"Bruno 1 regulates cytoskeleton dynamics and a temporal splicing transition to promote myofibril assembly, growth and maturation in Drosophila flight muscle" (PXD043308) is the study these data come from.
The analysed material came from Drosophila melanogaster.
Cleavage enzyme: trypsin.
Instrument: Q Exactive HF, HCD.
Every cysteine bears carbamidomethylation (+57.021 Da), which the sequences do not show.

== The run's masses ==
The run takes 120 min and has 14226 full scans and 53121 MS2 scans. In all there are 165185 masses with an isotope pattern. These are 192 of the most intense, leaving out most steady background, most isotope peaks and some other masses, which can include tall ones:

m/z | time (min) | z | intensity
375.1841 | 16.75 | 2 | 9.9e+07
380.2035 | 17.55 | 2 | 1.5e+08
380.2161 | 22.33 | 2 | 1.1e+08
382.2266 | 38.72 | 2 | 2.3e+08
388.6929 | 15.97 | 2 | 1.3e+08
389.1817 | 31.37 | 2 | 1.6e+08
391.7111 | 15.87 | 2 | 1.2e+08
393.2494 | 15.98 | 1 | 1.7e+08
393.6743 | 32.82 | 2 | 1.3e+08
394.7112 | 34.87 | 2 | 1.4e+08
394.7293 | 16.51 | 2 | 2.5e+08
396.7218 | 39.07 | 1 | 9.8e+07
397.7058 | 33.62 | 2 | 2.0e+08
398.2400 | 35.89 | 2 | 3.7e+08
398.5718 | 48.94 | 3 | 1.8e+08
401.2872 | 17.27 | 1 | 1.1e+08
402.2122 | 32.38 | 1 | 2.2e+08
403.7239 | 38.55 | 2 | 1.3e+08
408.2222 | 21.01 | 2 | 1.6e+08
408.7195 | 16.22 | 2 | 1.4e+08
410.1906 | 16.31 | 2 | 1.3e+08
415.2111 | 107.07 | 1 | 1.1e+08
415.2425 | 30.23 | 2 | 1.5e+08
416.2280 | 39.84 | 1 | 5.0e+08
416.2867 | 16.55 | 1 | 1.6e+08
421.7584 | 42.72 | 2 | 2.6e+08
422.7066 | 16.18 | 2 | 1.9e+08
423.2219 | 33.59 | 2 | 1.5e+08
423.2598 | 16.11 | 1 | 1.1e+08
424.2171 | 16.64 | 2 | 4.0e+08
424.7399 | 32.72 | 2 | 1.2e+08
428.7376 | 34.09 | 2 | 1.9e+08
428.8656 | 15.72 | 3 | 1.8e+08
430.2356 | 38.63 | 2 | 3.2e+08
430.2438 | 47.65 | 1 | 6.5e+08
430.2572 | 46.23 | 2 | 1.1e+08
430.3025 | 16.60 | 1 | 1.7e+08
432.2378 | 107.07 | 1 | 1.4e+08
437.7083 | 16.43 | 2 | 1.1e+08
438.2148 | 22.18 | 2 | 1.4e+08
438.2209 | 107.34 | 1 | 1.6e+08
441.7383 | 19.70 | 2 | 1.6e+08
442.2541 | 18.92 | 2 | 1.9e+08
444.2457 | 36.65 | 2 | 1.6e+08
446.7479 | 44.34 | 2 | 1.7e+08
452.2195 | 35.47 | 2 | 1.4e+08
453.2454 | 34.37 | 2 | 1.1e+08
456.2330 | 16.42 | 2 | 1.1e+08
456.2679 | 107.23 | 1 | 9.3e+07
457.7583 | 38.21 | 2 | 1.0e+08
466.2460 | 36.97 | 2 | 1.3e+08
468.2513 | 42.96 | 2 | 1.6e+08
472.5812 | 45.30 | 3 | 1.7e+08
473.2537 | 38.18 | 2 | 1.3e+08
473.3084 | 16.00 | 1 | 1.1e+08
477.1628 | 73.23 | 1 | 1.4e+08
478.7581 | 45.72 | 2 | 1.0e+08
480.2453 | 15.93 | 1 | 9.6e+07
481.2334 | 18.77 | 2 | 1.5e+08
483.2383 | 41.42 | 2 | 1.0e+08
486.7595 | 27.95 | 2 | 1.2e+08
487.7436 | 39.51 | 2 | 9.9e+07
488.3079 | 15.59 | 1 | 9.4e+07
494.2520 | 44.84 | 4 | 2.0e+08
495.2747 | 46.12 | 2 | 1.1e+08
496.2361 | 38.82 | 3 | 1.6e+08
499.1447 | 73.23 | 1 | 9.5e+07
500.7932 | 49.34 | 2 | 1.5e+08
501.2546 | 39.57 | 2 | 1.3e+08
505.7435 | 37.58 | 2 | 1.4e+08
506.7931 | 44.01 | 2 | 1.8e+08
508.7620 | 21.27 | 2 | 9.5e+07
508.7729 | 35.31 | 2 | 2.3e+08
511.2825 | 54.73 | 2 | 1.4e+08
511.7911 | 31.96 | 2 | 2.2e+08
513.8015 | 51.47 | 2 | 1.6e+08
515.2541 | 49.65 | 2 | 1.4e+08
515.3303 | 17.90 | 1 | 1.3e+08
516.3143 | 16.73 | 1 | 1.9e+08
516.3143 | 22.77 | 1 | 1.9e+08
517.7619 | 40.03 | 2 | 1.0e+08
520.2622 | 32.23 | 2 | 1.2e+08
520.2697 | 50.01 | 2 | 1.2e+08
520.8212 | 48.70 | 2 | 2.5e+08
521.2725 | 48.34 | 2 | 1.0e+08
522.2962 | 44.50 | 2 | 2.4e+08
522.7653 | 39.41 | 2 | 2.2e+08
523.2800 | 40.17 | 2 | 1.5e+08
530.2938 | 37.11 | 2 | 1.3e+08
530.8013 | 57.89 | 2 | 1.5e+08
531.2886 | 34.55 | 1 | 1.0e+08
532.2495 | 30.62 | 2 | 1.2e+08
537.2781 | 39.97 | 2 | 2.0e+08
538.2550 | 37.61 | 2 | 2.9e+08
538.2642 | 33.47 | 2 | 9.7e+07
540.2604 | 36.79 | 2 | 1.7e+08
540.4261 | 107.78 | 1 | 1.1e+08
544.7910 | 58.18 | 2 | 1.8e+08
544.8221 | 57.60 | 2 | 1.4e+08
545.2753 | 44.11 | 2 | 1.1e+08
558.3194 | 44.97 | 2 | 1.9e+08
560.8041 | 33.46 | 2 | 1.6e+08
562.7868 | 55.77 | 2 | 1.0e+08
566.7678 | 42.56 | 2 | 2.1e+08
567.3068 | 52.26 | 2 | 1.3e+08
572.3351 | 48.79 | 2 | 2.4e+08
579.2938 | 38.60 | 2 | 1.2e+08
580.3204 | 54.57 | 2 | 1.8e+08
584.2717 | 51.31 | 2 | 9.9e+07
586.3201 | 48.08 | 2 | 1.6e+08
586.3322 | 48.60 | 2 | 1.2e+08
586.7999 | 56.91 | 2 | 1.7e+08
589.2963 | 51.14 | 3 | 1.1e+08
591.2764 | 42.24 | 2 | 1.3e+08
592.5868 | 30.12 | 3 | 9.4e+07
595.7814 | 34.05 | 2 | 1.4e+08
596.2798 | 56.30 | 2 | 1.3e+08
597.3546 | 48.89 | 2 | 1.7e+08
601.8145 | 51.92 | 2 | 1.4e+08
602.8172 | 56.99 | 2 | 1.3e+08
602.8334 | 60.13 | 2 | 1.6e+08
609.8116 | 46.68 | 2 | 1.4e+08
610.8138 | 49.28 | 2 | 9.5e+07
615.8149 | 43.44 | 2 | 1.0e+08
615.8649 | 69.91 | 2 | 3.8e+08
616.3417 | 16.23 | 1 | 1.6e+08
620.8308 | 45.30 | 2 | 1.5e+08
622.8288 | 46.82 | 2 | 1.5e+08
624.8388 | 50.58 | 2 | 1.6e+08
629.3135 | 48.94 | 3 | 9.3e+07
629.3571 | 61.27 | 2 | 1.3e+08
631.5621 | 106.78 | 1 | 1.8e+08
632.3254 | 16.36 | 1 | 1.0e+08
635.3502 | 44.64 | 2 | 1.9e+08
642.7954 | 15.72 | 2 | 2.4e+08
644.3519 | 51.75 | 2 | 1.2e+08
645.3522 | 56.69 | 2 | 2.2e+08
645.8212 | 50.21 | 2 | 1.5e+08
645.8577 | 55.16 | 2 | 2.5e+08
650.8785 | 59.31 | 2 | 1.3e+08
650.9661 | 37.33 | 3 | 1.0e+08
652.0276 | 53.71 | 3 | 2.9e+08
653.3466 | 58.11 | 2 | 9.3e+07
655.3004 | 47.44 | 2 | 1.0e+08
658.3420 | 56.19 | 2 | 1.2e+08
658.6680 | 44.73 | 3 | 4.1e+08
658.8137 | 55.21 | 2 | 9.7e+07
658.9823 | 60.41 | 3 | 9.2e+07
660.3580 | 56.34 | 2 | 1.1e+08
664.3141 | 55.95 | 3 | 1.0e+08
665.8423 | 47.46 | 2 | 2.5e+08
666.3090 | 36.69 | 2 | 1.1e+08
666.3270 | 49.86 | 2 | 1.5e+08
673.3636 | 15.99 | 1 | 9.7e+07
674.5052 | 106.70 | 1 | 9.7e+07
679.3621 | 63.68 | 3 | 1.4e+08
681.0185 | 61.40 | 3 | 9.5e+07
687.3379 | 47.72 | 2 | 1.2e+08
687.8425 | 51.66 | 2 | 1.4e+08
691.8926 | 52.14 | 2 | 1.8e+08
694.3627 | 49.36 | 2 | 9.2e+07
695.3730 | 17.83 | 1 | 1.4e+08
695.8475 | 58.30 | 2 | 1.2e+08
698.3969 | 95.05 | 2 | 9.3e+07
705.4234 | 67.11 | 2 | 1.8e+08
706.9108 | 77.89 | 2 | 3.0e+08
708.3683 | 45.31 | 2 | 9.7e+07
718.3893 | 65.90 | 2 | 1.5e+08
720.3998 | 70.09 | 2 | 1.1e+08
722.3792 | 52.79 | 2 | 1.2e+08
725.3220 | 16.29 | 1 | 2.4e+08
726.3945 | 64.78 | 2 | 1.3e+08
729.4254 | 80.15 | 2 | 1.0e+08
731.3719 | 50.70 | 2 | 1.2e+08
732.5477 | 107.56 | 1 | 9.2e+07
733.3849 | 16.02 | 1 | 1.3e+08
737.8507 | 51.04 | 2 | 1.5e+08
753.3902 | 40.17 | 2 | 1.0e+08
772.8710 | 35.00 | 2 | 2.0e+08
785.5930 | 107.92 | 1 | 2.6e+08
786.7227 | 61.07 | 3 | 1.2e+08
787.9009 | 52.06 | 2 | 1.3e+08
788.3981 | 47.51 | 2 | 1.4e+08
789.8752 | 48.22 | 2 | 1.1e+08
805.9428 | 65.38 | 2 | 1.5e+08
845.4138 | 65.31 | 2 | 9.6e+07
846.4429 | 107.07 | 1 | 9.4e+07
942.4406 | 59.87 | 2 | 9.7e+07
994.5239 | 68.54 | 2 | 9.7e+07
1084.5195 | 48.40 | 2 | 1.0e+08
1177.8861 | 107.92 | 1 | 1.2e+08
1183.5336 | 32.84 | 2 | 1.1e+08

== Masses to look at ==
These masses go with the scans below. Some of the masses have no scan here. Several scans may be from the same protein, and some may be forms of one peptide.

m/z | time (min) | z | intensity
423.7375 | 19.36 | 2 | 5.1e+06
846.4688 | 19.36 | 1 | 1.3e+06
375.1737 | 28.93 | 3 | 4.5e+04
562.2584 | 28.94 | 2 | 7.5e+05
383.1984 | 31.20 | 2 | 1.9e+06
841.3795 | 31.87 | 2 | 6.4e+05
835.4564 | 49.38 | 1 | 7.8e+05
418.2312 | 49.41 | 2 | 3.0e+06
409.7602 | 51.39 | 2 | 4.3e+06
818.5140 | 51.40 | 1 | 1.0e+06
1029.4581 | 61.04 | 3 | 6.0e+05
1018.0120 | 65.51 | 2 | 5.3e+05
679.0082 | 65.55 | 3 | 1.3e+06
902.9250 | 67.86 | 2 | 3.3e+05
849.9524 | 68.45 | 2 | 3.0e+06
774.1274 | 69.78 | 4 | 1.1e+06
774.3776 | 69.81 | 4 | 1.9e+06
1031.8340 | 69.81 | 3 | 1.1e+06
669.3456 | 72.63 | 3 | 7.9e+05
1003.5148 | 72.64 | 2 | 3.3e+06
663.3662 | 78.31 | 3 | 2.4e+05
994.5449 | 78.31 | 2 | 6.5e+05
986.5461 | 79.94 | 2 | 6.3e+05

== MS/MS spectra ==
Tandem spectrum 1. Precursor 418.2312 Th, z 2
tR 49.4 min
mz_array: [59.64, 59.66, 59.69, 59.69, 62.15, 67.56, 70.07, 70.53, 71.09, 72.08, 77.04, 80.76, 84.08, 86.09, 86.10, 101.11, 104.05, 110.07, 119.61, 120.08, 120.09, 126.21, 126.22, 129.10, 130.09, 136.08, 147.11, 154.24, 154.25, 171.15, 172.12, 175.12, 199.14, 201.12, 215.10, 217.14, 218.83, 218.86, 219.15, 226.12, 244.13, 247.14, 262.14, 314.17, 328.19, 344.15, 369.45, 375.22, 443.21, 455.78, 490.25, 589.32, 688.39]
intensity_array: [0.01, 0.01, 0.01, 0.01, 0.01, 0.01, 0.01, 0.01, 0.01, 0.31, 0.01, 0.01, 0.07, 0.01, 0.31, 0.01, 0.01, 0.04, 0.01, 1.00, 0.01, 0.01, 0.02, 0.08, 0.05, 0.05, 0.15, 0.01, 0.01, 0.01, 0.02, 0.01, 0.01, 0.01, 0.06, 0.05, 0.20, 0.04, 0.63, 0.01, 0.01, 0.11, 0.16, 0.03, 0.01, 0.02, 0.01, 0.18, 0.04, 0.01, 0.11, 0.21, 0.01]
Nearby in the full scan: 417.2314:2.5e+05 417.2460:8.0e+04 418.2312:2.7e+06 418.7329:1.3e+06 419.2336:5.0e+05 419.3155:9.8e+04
Interpreted peaks:
147.11	y(1)
262.14	y(2)
375.22	y(3)
490.25	y(4)
589.32	y(5)
688.39	y(6)
247.14	b(2)
129.10	y(1)-H2O
130.09	y(1)-NH3
244.13	y(2)-H2O
219.15	a(2)
171.15	internal-VV-CO
199.14	internal-VV
215.10	internal-VD
314.17	internal-VVD
328.19	internal-VDL
344.15	internal-DLD
443.21	internal-VDLD
72.08	imm. V
84.08	imm. K-NH3
86.10	imm. L/I
101.11	imm. K
120.08	imm. F
Proposed sequence: FVVDLDK
Estimated probability: 99%

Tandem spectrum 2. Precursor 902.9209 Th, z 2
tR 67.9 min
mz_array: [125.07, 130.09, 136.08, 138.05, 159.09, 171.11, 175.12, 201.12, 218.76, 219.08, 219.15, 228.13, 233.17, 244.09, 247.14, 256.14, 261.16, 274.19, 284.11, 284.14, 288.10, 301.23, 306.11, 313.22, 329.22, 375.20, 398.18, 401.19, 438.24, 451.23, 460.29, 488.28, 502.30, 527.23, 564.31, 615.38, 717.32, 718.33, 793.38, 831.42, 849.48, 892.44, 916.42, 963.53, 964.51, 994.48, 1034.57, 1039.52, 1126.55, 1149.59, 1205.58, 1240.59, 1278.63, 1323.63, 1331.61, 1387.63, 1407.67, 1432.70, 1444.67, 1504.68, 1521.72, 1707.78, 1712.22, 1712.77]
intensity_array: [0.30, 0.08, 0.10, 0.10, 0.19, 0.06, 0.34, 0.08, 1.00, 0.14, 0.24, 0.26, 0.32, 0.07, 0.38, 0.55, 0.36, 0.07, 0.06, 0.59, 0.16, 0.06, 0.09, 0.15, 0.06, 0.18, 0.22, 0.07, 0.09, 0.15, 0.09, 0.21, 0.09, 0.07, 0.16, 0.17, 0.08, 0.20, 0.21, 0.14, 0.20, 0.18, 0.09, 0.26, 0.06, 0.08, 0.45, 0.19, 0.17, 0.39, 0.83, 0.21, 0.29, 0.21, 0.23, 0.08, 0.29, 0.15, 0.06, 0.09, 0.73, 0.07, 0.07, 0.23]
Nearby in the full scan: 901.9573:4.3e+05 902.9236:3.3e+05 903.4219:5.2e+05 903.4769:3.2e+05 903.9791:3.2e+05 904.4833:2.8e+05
Interpreted peaks:
175.12	y(1)
274.19	y(2)
502.30	y(4)
615.38	y(5)
849.48	y(7)
963.53	y(8)
1034.57	y(9)
1149.59	y(10)
1278.63	y(11)
1407.67	y(12)
1521.72	y(13)
284.14	b(2)
398.18	b(3)
527.23	b(4)
1504.68	y(13)-NH3
256.14	a(2)
159.09	imm. W
Proposed sequence: PWNEEDANSFLEVVR
Estimated probability: 90%

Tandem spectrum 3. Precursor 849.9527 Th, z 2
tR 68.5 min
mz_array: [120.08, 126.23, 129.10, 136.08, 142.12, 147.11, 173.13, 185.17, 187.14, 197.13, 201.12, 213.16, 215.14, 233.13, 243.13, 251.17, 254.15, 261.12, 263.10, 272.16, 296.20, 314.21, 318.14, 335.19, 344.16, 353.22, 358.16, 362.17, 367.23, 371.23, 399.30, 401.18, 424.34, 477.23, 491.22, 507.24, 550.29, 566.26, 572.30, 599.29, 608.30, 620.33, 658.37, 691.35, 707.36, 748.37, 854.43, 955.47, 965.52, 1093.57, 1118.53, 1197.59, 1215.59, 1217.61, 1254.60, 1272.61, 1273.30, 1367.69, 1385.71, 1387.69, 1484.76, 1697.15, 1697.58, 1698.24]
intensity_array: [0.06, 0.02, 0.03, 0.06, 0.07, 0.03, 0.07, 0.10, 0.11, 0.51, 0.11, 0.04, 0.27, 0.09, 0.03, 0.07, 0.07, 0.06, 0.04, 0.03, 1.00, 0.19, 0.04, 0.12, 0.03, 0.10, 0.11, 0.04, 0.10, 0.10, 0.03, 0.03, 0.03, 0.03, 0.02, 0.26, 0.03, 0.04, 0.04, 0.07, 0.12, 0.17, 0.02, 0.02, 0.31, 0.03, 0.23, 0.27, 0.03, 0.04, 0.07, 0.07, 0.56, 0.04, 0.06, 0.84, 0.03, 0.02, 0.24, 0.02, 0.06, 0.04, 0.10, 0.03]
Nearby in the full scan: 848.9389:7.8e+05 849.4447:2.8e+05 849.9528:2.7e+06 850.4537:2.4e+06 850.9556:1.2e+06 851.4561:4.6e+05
Interpreted peaks:
147.11	y(1)
335.19	y(3)
507.24	y(5)
620.33	y(6)
707.36	y(7)
854.43	y(8)
955.47	y(9)
1118.53	y(10)
1215.59	y(11)
608.30	y(11) 2+
1272.61	y(12)
1385.71	y(13)
1484.76	y(14)
215.14	b(2)
314.21	b(3)
129.10	y(1)-H2O
1197.59	y(11)-H2O
599.29	y(11)-H2O 2+
1254.60	y(12)-H2O
1367.69	y(13)-H2O
197.13	b(2)-H2O
296.20	b(3)-H2O
187.14	a(2)
173.13	internal-TV-CO
185.17	internal-VL-CO
201.12	internal-TV
213.16	internal-VL
233.13	internal-PY-CO
261.12	internal-PY
318.14	internal-GPY
344.16	internal-PYT-H2O
362.17	internal-PYT
367.23	internal-VLGP
371.23	internal-TVLG
120.08	imm. F
136.08	imm. Y
Proposed sequence: ITVLGPYTFSIGDTSK
Estimated probability: 99%

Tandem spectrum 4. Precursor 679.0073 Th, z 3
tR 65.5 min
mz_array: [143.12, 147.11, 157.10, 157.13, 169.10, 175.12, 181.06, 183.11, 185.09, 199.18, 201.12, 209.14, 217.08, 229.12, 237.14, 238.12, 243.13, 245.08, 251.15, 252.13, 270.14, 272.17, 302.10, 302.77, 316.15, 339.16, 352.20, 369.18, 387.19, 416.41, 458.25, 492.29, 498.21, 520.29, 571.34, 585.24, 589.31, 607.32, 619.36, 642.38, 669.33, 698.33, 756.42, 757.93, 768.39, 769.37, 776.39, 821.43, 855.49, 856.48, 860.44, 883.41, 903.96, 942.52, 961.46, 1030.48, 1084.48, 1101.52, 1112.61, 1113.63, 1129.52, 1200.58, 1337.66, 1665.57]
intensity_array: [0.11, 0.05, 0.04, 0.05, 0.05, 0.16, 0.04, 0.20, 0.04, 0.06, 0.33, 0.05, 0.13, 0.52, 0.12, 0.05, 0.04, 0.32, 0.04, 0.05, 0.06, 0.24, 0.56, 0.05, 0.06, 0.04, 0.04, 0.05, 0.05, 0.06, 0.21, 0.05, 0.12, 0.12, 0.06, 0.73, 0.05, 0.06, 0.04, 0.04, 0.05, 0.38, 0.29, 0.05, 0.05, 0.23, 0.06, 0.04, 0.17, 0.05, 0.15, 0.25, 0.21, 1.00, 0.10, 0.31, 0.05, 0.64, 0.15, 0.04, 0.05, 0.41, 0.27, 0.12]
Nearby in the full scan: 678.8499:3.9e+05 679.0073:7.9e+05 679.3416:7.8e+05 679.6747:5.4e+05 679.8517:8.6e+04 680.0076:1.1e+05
Interpreted peaks:
175.12	y(1)
498.21	y(3)
585.24	y(4)
698.33	y(5)
769.37	y(6)
883.41	y(7)
1030.48	y(8)
1101.52	y(9)
1200.58	y(10)
776.39	y(13) 2+
860.44	y(15) 2+
903.96	y(16) 2+
961.46	y(17) 2+
229.12	b(2)
316.15	b(3)
1084.48	y(9)-NH3
201.12	a(2)
157.10	internal-SP-CO
169.10	internal-PA
185.09	internal-SP
209.14	internal-HV-CO
237.14	internal-HV
251.15	internal-LH
252.13	internal-PAT-H2O
270.14	internal-PAT
352.20	internal-TLH
520.29	internal-PATLH
Proposed sequence: LDSPATLHVAFNALSCYR
Estimated probability: 98%

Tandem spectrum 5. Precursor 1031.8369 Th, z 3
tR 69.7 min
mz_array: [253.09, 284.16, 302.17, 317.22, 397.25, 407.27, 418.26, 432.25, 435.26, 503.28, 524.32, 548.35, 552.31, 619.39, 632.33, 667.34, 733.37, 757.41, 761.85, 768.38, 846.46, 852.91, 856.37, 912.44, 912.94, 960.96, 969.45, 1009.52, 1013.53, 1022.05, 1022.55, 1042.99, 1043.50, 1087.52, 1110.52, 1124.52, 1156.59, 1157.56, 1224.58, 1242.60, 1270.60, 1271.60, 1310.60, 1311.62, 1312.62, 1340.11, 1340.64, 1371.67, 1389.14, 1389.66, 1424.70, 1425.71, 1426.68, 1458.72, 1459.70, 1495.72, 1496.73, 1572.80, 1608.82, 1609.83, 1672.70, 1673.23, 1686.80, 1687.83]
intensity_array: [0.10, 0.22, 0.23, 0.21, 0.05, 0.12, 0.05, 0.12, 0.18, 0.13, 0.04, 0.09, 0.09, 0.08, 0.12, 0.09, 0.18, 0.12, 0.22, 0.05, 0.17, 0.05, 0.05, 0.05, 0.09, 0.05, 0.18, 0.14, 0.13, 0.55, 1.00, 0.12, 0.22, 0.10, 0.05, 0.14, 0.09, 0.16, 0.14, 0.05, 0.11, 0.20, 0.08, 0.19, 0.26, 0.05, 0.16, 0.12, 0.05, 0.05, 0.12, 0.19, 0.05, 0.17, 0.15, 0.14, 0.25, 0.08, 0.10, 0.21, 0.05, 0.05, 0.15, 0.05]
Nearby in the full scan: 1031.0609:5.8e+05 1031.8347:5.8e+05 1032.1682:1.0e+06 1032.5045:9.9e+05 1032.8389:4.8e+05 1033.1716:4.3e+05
Interpreted peaks:
317.22	y(3)
432.25	y(4)
503.28	y(5)
632.33	y(6)
733.37	y(7)
846.46	y(8)
1009.52	y(9)
1156.59	y(10)
1371.67	y(12)
1458.72	y(13)
1686.80	y(15)
912.44	y(16) 2+
1271.60	y(23) 2+
1340.11	y(24) 2+
302.17	b(3)
552.31	b(5)
667.34	b(6)
768.38	b(7)
1270.60	b(12)
761.85	b(14) 2+
969.45	b(18) 2+
1042.99	b(19) 2+
1124.52	b(20) 2+
1389.14	b(25) 2+
284.16	b(3)-H2O
397.25	b(4)-H2O
1389.66	b(13)-H2O
852.91	b(16)-H2O 2+
524.32	a(5)
912.94	y(16) 2+ iso1
1043.50	b(19) 2+ iso1
Proposed sequence: SITLHDTATCGLHDLSSQFYLTEADIGK
Estimated probability: 99%

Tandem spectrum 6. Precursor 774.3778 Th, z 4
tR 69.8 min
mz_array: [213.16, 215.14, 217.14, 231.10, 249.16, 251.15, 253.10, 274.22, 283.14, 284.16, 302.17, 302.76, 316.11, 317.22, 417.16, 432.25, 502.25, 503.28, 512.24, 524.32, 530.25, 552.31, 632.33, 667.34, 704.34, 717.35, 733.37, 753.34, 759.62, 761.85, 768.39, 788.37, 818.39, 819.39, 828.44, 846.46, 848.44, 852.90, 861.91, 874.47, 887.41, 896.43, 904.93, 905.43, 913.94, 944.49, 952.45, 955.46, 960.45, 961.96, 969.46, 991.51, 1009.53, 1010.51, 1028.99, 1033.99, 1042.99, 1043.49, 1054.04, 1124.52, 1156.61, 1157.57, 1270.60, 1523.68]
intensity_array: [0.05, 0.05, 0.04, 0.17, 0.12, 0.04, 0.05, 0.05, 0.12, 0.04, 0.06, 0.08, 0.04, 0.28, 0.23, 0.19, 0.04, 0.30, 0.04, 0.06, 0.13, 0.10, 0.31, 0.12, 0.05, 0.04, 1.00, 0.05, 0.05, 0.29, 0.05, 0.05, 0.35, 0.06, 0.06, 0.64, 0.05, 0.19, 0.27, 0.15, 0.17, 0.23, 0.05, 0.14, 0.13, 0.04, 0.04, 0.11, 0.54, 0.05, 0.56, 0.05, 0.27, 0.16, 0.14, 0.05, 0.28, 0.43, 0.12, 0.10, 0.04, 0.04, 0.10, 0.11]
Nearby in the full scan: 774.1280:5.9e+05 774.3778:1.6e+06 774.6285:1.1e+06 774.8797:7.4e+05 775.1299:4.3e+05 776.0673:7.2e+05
Interpreted peaks:
317.22	y(3)
432.25	y(4)
503.28	y(5)
632.33	y(6)
733.37	y(7)
846.46	y(8)
1009.53	y(9)
302.17	b(3)
552.31	b(5)
667.34	b(6)
768.39	b(7)
1270.60	b(12)
704.34	b(13) 2+
761.85	b(14) 2+
818.39	b(15) 2+
861.91	b(16) 2+
905.43	b(17) 2+
969.46	b(18) 2+
1042.99	b(19) 2+
1124.52	b(20) 2+
828.44	y(8)-H2O
991.51	y(9)-H2O
284.16	b(3)-H2O
852.90	b(16)-H2O 2+
896.43	b(17)-H2O 2+
960.45	b(18)-H2O 2+
1033.99	b(19)-H2O 2+
524.32	a(5)
215.14	internal-IT
231.10	internal-TE
251.15	internal-LH
253.10	internal-HD
316.11	internal-EAD
1043.49	b(19) 2+ iso1
Proposed sequence: SITLHDTATCGLHDLSSQFYLTEADIGK selected as M+1
Estimated probability: 99%

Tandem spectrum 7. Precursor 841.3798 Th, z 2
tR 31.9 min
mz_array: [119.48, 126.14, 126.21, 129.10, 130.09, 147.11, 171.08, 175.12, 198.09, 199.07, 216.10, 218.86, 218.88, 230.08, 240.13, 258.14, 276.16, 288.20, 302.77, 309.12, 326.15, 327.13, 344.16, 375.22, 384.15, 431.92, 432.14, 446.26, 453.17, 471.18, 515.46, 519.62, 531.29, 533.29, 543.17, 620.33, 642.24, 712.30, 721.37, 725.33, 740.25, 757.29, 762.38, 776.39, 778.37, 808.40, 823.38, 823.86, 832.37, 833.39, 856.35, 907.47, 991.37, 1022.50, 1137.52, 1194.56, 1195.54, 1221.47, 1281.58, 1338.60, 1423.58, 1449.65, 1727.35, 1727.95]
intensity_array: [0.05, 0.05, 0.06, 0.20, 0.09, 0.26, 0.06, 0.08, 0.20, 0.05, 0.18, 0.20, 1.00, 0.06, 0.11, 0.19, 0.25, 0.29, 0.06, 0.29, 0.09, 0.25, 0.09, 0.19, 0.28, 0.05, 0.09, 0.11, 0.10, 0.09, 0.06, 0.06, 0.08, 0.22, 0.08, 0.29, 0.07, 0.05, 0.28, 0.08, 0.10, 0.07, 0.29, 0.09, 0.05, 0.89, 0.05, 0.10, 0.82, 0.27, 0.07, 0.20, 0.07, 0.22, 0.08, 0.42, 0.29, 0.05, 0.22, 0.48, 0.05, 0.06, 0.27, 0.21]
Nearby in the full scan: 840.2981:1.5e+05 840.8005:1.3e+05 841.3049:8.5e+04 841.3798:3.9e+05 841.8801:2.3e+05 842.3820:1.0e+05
Interpreted peaks:
147.11	y(1)
276.16	y(2)
375.22	y(3)
446.26	y(4)
533.29	y(5)
620.33	y(6)
721.37	y(7)
808.40	y(8)
907.47	y(9)
1022.50	y(10)
1137.52	y(11)
1194.56	y(12)
1281.58	y(13)
1338.60	y(14)
216.10	b(2)
344.16	b(3)
129.10	y(1)-H2O
130.09	y(1)-NH3
258.14	y(2)-H2O
1449.65	y(15)-NH3
198.09	b(2)-H2O
199.07	b(2)-NH3
326.15	b(3)-H2O
327.13	b(3)-NH3
384.15	b(4)-NH3
471.18	b(5)-NH3
642.24	b(7)-H2O
856.35	b(9)-H2O
832.37	p-H2O 2+
Proposed sequence: QSQGSGDDVSTSSAVEK
Estimated probability: 99%

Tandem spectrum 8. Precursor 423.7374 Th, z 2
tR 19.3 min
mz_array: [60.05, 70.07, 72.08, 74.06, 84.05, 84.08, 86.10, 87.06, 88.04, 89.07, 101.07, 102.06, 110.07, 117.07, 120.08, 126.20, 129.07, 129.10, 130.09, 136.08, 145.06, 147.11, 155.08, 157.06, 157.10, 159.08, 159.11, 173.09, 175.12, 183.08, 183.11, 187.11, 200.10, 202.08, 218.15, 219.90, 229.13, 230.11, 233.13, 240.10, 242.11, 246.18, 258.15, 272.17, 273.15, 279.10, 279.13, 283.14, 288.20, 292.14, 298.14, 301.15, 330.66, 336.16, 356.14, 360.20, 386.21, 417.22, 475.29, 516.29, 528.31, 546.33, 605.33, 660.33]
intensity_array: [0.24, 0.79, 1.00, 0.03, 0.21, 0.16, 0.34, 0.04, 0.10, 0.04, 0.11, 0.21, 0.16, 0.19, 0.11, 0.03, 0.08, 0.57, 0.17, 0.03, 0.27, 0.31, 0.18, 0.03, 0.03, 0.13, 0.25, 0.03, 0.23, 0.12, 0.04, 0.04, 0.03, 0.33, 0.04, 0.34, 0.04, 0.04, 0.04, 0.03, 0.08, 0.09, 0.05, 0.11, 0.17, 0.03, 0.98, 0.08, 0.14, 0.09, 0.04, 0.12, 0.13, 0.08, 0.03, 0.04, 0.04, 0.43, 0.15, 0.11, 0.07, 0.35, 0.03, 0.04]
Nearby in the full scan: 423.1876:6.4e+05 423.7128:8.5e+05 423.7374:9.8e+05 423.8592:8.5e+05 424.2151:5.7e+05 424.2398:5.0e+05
Interpreted peaks:
147.11	y(1)
246.18	y(2)
475.29	y(4)
546.33	y(5)
145.06	b(2)
202.08	b(3)
301.15	b(4)
129.10	y(1)-H2O
130.09	y(1)-NH3
528.31	y(5)-H2O
283.14	b(4)-H2O
60.05	a(1)
117.07	a(2)
273.15	a(4)
72.08	imm. V
74.06	imm. T
84.05	imm. Q-NH3
84.08	imm. K-NH3
101.07	imm. Q
Proposed sequence: SGGVATQVK
Estimated probability: 99%

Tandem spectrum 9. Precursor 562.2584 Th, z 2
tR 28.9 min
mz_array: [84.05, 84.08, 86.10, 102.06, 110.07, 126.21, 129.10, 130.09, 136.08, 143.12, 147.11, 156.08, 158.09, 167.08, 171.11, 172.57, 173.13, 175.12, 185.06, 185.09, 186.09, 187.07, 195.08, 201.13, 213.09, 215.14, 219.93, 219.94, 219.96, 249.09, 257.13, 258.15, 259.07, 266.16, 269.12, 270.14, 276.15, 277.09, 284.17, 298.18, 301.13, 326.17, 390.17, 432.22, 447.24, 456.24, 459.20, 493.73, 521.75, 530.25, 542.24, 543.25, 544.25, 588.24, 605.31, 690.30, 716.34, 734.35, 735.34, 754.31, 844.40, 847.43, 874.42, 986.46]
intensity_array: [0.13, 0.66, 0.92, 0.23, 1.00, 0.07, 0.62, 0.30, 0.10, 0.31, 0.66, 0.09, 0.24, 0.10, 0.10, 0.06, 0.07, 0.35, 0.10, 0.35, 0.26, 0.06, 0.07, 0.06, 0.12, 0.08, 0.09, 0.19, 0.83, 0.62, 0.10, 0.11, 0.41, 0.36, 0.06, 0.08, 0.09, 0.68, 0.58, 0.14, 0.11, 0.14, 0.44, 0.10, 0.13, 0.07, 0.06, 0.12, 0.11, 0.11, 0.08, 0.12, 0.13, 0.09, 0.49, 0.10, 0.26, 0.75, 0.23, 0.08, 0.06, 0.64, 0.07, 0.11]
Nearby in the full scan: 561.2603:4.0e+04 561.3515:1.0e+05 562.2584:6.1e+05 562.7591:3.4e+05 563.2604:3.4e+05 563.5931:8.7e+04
Interpreted peaks:
147.11	y(1)
284.17	y(2)
447.24	y(3)
605.31	y(5)
734.35	y(6)
847.43	y(7)
277.09	b(2)
390.17	b(3)
129.10	y(1)-H2O
130.09	y(1)-NH3
266.16	y(2)-H2O
716.34	y(6)-H2O
213.09	b(2)-CH4SO
259.07	b(2)-H2O
326.17	b(3)-CH4SO
249.09	a(2)
301.13	internal-YH
459.20	internal-SAYH
84.05	imm. E-H2O
84.08	imm. K-NH3
86.10	imm. L/I
102.06	imm. E
110.07	imm. H
136.08	imm. Y
Proposed sequence: M[Oxidation]EIESAYHK
Estimated probability: 99%

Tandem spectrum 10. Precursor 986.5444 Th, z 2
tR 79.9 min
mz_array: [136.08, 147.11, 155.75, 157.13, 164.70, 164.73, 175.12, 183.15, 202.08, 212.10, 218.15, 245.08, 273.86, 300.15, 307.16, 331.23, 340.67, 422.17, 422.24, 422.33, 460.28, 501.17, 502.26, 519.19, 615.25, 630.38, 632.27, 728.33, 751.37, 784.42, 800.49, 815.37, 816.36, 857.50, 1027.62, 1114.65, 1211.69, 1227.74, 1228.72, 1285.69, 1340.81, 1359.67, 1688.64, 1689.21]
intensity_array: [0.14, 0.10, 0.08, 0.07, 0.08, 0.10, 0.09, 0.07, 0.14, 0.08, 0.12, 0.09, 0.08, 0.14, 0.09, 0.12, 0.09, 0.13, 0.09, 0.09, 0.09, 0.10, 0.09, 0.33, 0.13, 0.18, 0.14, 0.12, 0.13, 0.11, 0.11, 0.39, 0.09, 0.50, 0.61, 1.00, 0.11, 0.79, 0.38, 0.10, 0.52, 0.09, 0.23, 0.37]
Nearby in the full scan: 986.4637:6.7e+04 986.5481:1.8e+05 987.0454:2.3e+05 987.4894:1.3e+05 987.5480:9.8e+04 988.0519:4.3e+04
Interpreted peaks:
147.11	y(1)
218.15	y(2)
331.23	y(3)
460.28	y(4)
630.38	y(6)
800.49	y(8)
857.50	y(9)
1027.62	y(11)
1114.65	y(12)
1227.74	y(13)
1340.81	y(14)
519.19	b(5)
632.27	b(6)
501.17	b(5)-H2O
615.25	b(6)-NH3
728.33	b(7)-NH3
202.08	internal-NS
300.15	internal-GLE
Proposed sequence: MANSDILLSGLGGLGLEIAK
Estimated probability: 99%

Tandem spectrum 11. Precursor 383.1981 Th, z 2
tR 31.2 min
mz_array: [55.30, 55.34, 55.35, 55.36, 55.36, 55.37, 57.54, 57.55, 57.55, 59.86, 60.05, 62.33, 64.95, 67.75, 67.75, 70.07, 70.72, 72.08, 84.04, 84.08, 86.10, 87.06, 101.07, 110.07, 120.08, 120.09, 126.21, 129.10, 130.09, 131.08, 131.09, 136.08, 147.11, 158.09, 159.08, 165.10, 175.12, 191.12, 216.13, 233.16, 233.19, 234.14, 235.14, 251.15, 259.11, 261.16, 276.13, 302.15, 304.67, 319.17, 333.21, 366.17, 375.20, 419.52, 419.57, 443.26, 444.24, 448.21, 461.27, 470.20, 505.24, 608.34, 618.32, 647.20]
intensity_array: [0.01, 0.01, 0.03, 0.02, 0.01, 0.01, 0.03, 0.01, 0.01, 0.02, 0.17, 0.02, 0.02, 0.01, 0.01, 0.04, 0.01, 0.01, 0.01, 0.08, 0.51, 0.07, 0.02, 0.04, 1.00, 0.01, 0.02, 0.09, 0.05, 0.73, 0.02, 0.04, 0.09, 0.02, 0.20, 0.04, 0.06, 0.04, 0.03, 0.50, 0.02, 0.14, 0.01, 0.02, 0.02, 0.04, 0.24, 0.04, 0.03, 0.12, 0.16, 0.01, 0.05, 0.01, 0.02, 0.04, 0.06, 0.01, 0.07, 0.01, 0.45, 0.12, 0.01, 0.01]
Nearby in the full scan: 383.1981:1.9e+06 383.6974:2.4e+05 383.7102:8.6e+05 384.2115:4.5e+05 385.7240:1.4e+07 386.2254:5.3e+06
Interpreted peaks:
175.12	y(1)
319.17	y(3)
448.21	y(4)
505.24	y(5)
618.32	y(6)
261.16	b(2)
158.09	y(1)-NH3
302.15	y(3)-NH3
233.16	a(2)
60.05	imm. S
84.04	imm. E-H2O
86.10	imm. L/I
120.08	imm. F
Proposed sequence: FIGEGSR
Estimated probability: 98%

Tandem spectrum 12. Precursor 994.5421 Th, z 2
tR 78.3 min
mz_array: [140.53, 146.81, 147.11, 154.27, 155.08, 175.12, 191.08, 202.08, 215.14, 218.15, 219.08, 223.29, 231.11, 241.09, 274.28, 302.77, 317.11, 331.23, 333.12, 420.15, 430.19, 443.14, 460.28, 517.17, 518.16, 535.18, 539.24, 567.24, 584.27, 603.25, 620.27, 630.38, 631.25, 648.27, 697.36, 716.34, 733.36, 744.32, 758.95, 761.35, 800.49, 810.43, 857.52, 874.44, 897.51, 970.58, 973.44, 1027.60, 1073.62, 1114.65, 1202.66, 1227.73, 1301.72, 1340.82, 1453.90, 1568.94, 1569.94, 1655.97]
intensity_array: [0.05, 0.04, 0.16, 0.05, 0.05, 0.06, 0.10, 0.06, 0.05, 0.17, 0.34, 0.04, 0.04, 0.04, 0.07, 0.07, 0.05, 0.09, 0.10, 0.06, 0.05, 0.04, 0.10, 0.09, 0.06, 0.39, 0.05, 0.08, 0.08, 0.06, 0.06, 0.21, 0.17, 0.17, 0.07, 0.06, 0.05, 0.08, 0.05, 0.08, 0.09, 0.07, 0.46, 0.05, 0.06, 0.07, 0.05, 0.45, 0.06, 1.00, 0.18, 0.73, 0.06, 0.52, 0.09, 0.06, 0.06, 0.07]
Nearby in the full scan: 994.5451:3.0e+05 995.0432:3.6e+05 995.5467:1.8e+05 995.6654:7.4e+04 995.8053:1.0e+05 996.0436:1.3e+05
Against scan 10, the neutral mass is about 16.00 Da heavier. Recurring here: scan 10's y(4), y(6), y(8), y(9), y(11), y(12), y(13) and y(14). Shifted by that mass: scan 10's b(5) to 535.18, b(6) to 648.27.
Interpreted peaks:
147.11	y(1)
218.15	y(2)
331.23	y(3)
460.28	y(4)
630.38	y(6)
800.49	y(8)
857.52	y(9)
970.58	y(10)
1027.60	y(11)
1114.65	y(12)
1227.73	y(13)
1340.82	y(14)
1453.90	y(15)
1568.94	y(16)
1655.97	y(17)
219.08	b(2)
333.12	b(3)
420.15	b(4)
535.18	b(5)
648.27	b(6)
761.35	b(7)
874.44	b(8)
155.08	b(2)-CH4SO
517.17	b(5)-H2O
518.16	b(5)-NH3
584.27	b(6)-CH4SO
631.25	b(6)-NH3
744.32	b(7)-NH3
810.43	b(8)-CH4SO
191.08	a(2)
202.08	internal-NS
317.11	internal-NSD
430.19	internal-NSDI
1569.94	y(16) iso1
Proposed sequence: M[Oxidation]ANSDILLSGLGGLGLEIAK
Estimated probability: 99%

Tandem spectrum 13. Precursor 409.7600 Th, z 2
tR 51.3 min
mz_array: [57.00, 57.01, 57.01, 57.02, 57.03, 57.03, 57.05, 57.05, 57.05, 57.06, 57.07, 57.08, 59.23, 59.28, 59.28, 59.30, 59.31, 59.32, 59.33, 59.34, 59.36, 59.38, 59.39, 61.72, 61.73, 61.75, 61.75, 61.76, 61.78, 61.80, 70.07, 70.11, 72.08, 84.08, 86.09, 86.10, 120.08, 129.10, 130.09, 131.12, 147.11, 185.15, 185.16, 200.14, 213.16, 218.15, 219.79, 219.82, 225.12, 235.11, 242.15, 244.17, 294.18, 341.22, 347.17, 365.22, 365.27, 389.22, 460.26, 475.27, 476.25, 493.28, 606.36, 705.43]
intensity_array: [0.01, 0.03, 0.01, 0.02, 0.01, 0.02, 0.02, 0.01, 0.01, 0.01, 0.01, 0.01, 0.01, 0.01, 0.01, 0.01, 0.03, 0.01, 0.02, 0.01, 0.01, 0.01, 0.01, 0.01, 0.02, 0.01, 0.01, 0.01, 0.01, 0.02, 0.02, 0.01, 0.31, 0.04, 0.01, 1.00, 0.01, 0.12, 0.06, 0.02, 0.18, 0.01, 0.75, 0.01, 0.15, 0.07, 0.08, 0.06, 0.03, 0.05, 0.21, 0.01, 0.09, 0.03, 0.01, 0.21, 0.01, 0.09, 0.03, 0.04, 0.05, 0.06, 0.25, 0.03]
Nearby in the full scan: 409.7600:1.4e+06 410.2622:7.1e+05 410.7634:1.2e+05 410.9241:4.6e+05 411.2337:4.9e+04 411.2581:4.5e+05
Interpreted peaks:
147.11	y(1)
218.15	y(2)
365.22	y(3)
493.28	y(4)
606.36	y(5)
705.43	y(6)
213.16	b(2)
129.10	y(1)-H2O
130.09	y(1)-NH3
200.14	y(2)-H2O
475.27	y(4)-H2O
476.25	y(4)-NH3
185.16	a(2)
242.15	internal-LQ
341.22	internal-VLQ
347.17	internal-QFA
389.22	internal-LQF
460.26	internal-LQFA
72.08	imm. V
84.08	imm. K-NH3
86.10	imm. L/I
120.08	imm. F
Proposed sequence: LVLQFAK
Estimated probability: 99%

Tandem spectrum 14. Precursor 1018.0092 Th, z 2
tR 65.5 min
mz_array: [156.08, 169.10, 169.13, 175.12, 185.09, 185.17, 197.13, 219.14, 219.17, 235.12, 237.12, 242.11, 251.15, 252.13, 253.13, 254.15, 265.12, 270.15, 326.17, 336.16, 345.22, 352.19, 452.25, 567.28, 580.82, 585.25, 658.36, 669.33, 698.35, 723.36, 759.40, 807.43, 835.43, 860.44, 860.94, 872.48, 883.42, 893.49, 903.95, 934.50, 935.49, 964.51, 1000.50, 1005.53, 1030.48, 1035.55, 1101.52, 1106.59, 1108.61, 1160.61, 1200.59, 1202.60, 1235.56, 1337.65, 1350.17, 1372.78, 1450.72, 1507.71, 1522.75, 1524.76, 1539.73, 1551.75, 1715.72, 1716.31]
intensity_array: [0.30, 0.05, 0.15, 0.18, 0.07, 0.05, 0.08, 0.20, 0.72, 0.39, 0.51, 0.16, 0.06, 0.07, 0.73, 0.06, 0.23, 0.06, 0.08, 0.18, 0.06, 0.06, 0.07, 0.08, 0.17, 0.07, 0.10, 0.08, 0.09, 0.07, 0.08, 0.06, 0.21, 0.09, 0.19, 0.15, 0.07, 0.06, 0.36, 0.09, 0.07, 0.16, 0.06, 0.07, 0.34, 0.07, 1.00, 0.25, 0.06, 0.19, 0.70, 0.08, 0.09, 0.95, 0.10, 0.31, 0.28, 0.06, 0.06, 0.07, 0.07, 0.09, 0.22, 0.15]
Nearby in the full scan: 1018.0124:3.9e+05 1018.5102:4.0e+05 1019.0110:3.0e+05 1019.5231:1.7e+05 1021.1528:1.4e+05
The same neutral mass as scan 4, at another charge and at about the same time. The peaks in common include scan 4's y(1), y(4), y(7), y(8), y(9), y(10), y(15) 2+ and y(16) 2+.
Interpreted peaks:
175.12	y(1)
585.25	y(4)
883.42	y(7)
1030.48	y(8)
1101.52	y(9)
1200.59	y(10)
1337.65	y(11)
669.33	y(11) 2+
1450.72	y(12)
860.44	y(15) 2+
903.95	y(16) 2+
835.43	b(8)
934.50	b(9)
1005.53	b(10)
567.28	b(6)-H2O
252.13	internal-PAT-H2O
270.15	internal-PAT
860.94	y(15) 2+ iso1
Proposed sequence: LDSPATLHVAFNALSCYR
Estimated probability: 99%

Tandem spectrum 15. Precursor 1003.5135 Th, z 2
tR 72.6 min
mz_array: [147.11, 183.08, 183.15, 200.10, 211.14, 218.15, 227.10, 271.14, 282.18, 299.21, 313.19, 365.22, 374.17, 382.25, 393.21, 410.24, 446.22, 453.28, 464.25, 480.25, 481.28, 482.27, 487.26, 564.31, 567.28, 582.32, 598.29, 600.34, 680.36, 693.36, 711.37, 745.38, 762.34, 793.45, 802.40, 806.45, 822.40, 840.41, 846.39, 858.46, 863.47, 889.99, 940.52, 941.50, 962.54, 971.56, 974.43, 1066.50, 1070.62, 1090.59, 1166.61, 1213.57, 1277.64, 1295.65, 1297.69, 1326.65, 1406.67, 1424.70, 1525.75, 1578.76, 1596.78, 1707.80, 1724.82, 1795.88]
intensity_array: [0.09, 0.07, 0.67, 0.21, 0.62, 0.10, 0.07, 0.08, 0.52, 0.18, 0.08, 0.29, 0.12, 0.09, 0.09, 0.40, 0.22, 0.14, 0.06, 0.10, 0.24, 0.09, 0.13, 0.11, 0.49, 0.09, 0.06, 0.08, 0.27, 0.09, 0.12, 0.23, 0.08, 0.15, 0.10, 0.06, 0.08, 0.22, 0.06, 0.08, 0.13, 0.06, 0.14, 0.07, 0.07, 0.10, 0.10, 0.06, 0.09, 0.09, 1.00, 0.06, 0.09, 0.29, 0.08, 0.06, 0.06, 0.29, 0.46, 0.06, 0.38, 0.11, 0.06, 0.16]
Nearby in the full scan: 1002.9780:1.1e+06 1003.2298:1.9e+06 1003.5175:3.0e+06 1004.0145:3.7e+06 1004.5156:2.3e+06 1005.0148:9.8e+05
Interpreted peaks:
147.11	y(1)
218.15	y(2)
365.22	y(3)
480.25	y(4)
567.28	y(5)
680.36	y(6)
793.45	y(7)
940.52	y(8)
1166.61	y(10)
1295.65	y(11)
1424.70	y(12)
1525.75	y(13)
1596.78	y(14)
1724.82	y(15)
1795.88	y(16)
211.14	b(2)
282.18	b(3)
410.24	b(4)
481.28	b(5)
582.32	b(6)
711.37	b(7)
840.41	b(8)
1066.50	b(10)
1213.57	b(11)
1326.65	b(12)
1277.64	y(11)-H2O
1578.76	y(14)-H2O
1707.80	y(15)-NH3
393.21	b(4)-NH3
464.25	b(5)-NH3
564.31	b(6)-H2O
693.36	b(7)-H2O
822.40	b(8)-H2O
183.15	a(2)
382.25	a(4)
453.28	a(5)
200.10	internal-AQ
227.10	internal-EP
271.14	internal-AQA
313.19	internal-LAQ
374.17	internal-PEF
487.26	internal-PEFL
600.34	internal-PEFLI
Proposed sequence: PLAQATEEPEFLISDFAK
Estimated probability: 99%

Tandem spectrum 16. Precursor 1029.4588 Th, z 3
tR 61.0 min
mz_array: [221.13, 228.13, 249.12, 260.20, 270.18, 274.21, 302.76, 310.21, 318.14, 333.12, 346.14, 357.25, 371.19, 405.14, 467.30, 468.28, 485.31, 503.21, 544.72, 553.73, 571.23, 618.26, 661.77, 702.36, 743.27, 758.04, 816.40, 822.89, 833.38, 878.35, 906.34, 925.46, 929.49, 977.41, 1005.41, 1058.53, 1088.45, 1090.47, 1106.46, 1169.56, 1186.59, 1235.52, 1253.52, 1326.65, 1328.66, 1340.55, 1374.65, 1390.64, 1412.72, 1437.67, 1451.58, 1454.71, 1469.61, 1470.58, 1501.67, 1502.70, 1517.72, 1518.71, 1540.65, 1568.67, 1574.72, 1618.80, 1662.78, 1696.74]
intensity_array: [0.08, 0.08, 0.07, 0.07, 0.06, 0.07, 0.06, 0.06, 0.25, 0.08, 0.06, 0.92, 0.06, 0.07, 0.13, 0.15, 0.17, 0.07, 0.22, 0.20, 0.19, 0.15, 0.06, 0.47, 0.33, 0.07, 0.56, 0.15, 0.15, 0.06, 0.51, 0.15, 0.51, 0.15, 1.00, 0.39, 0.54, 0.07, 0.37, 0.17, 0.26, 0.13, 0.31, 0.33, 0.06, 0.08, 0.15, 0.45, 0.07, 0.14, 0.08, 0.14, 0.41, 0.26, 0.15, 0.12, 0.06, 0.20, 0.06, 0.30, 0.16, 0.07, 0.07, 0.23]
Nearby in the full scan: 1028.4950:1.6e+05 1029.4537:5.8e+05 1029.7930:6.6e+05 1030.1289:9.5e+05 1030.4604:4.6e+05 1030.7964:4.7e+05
Interpreted peaks:
260.20	y(2)
357.25	y(3)
485.31	y(4)
702.36	y(6)
816.40	y(7)
929.49	y(8)
1058.53	y(9)
1186.59	y(10)
1390.64	y(12)
1518.71	y(13)
571.23	b(5)
743.27	b(7)
906.34	b(8)
1005.41	b(9)
503.21	b(9) 2+
1106.46	b(10)
553.73	b(10) 2+
1253.52	b(11)
1340.55	b(12)
1469.61	b(13)
1568.67	b(14)
1696.74	b(15)
467.30	y(4)-H2O
468.28	y(4)-NH3
1169.56	y(10)-NH3
1326.65	y(12)-CH4SO
1454.71	y(13)-CH4SO
1501.67	y(13)-NH3
1088.45	b(10)-H2O
544.72	b(10)-H2O 2+
1235.52	b(11)-H2O
618.26	b(11)-H2O 2+
661.77	b(12)-H2O 2+
1451.58	b(13)-H2O
977.41	a(9)
221.13	internal-TF-CO
228.13	internal-VQ
249.12	internal-TF
333.12	internal-QGM[Oxidation]
371.19	internal-QEL
405.14	internal-M[Oxidation]QE
Proposed sequence: HGFNDGDYVTFSEVQGM[Oxidation]QELNGCQPLK
Estimated probability: 99%

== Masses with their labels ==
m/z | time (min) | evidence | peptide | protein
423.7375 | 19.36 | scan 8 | SGGVATQVK | Uba1
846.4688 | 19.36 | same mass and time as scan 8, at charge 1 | SGGVATQVK | Uba1
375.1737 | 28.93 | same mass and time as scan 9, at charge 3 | M[Oxidation]EIESAYHK | Rpt6
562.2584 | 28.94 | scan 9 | M[Oxidation]EIESAYHK | Rpt6
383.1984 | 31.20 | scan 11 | FIGEGSR | Rpt6
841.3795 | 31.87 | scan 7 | QSQGSGDDVSTSSAVEK | Uba1
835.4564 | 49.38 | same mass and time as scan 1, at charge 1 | FVVDLDK | Rpt6
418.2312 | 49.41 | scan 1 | FVVDLDK | Rpt6
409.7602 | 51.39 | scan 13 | LVLQFAK | Uba1
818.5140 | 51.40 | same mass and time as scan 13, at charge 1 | LVLQFAK | Uba1
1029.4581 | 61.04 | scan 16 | HGFNDGDYVTFSEVQGM[Oxidation]QELNGCQPLK | Uba1
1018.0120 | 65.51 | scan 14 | LDSPATLHVAFNALSCYR | Uba1
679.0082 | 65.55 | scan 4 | LDSPATLHVAFNALSCYR | Uba1
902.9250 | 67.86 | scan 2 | PWNEEDANSFLEVVR | Uba1
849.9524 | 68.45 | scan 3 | ITVLGPYTFSIGDTSK | Uba1
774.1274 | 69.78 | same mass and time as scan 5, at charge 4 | SITLHDTATCGLHDLSSQFYLTEADIGK | Uba1
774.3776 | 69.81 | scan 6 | SITLHDTATCGLHDLSSQFYLTEADIGK selected as M+1 | Uba1
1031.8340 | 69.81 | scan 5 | SITLHDTATCGLHDLSSQFYLTEADIGK | Uba1
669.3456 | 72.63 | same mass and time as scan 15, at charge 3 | PLAQATEEPEFLISDFAK | Uba1
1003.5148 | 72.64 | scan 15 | PLAQATEEPEFLISDFAK | Uba1
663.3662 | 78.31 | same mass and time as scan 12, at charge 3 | M[Oxidation]ANSDILLSGLGGLGLEIAK | Uba1
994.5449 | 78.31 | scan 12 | M[Oxidation]ANSDILLSGLGGLGLEIAK | Uba1
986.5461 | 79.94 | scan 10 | MANSDILLSGLGGLGLEIAK | Uba1

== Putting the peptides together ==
- Scans 1, 9 and 11: 3 peptides of 26S proteasome regulatory subunit 8 (Rpt6, O18413). These scans cover residues 7-15, 94-100 and 222-228 of its 405 residues.
- Scans 2, 3, 4, 5, 6, 7, 8, 10, 12, 13, 14, 15 and 16: 10 peptides of E1 ubiquitin-activating enzyme (Uba1, Q8T0L3). These scans cover residues 110-126, 215-234, 243-270, 385-427, 433-441, 450-485, 495-509 and 520-526 of its 1191 residues.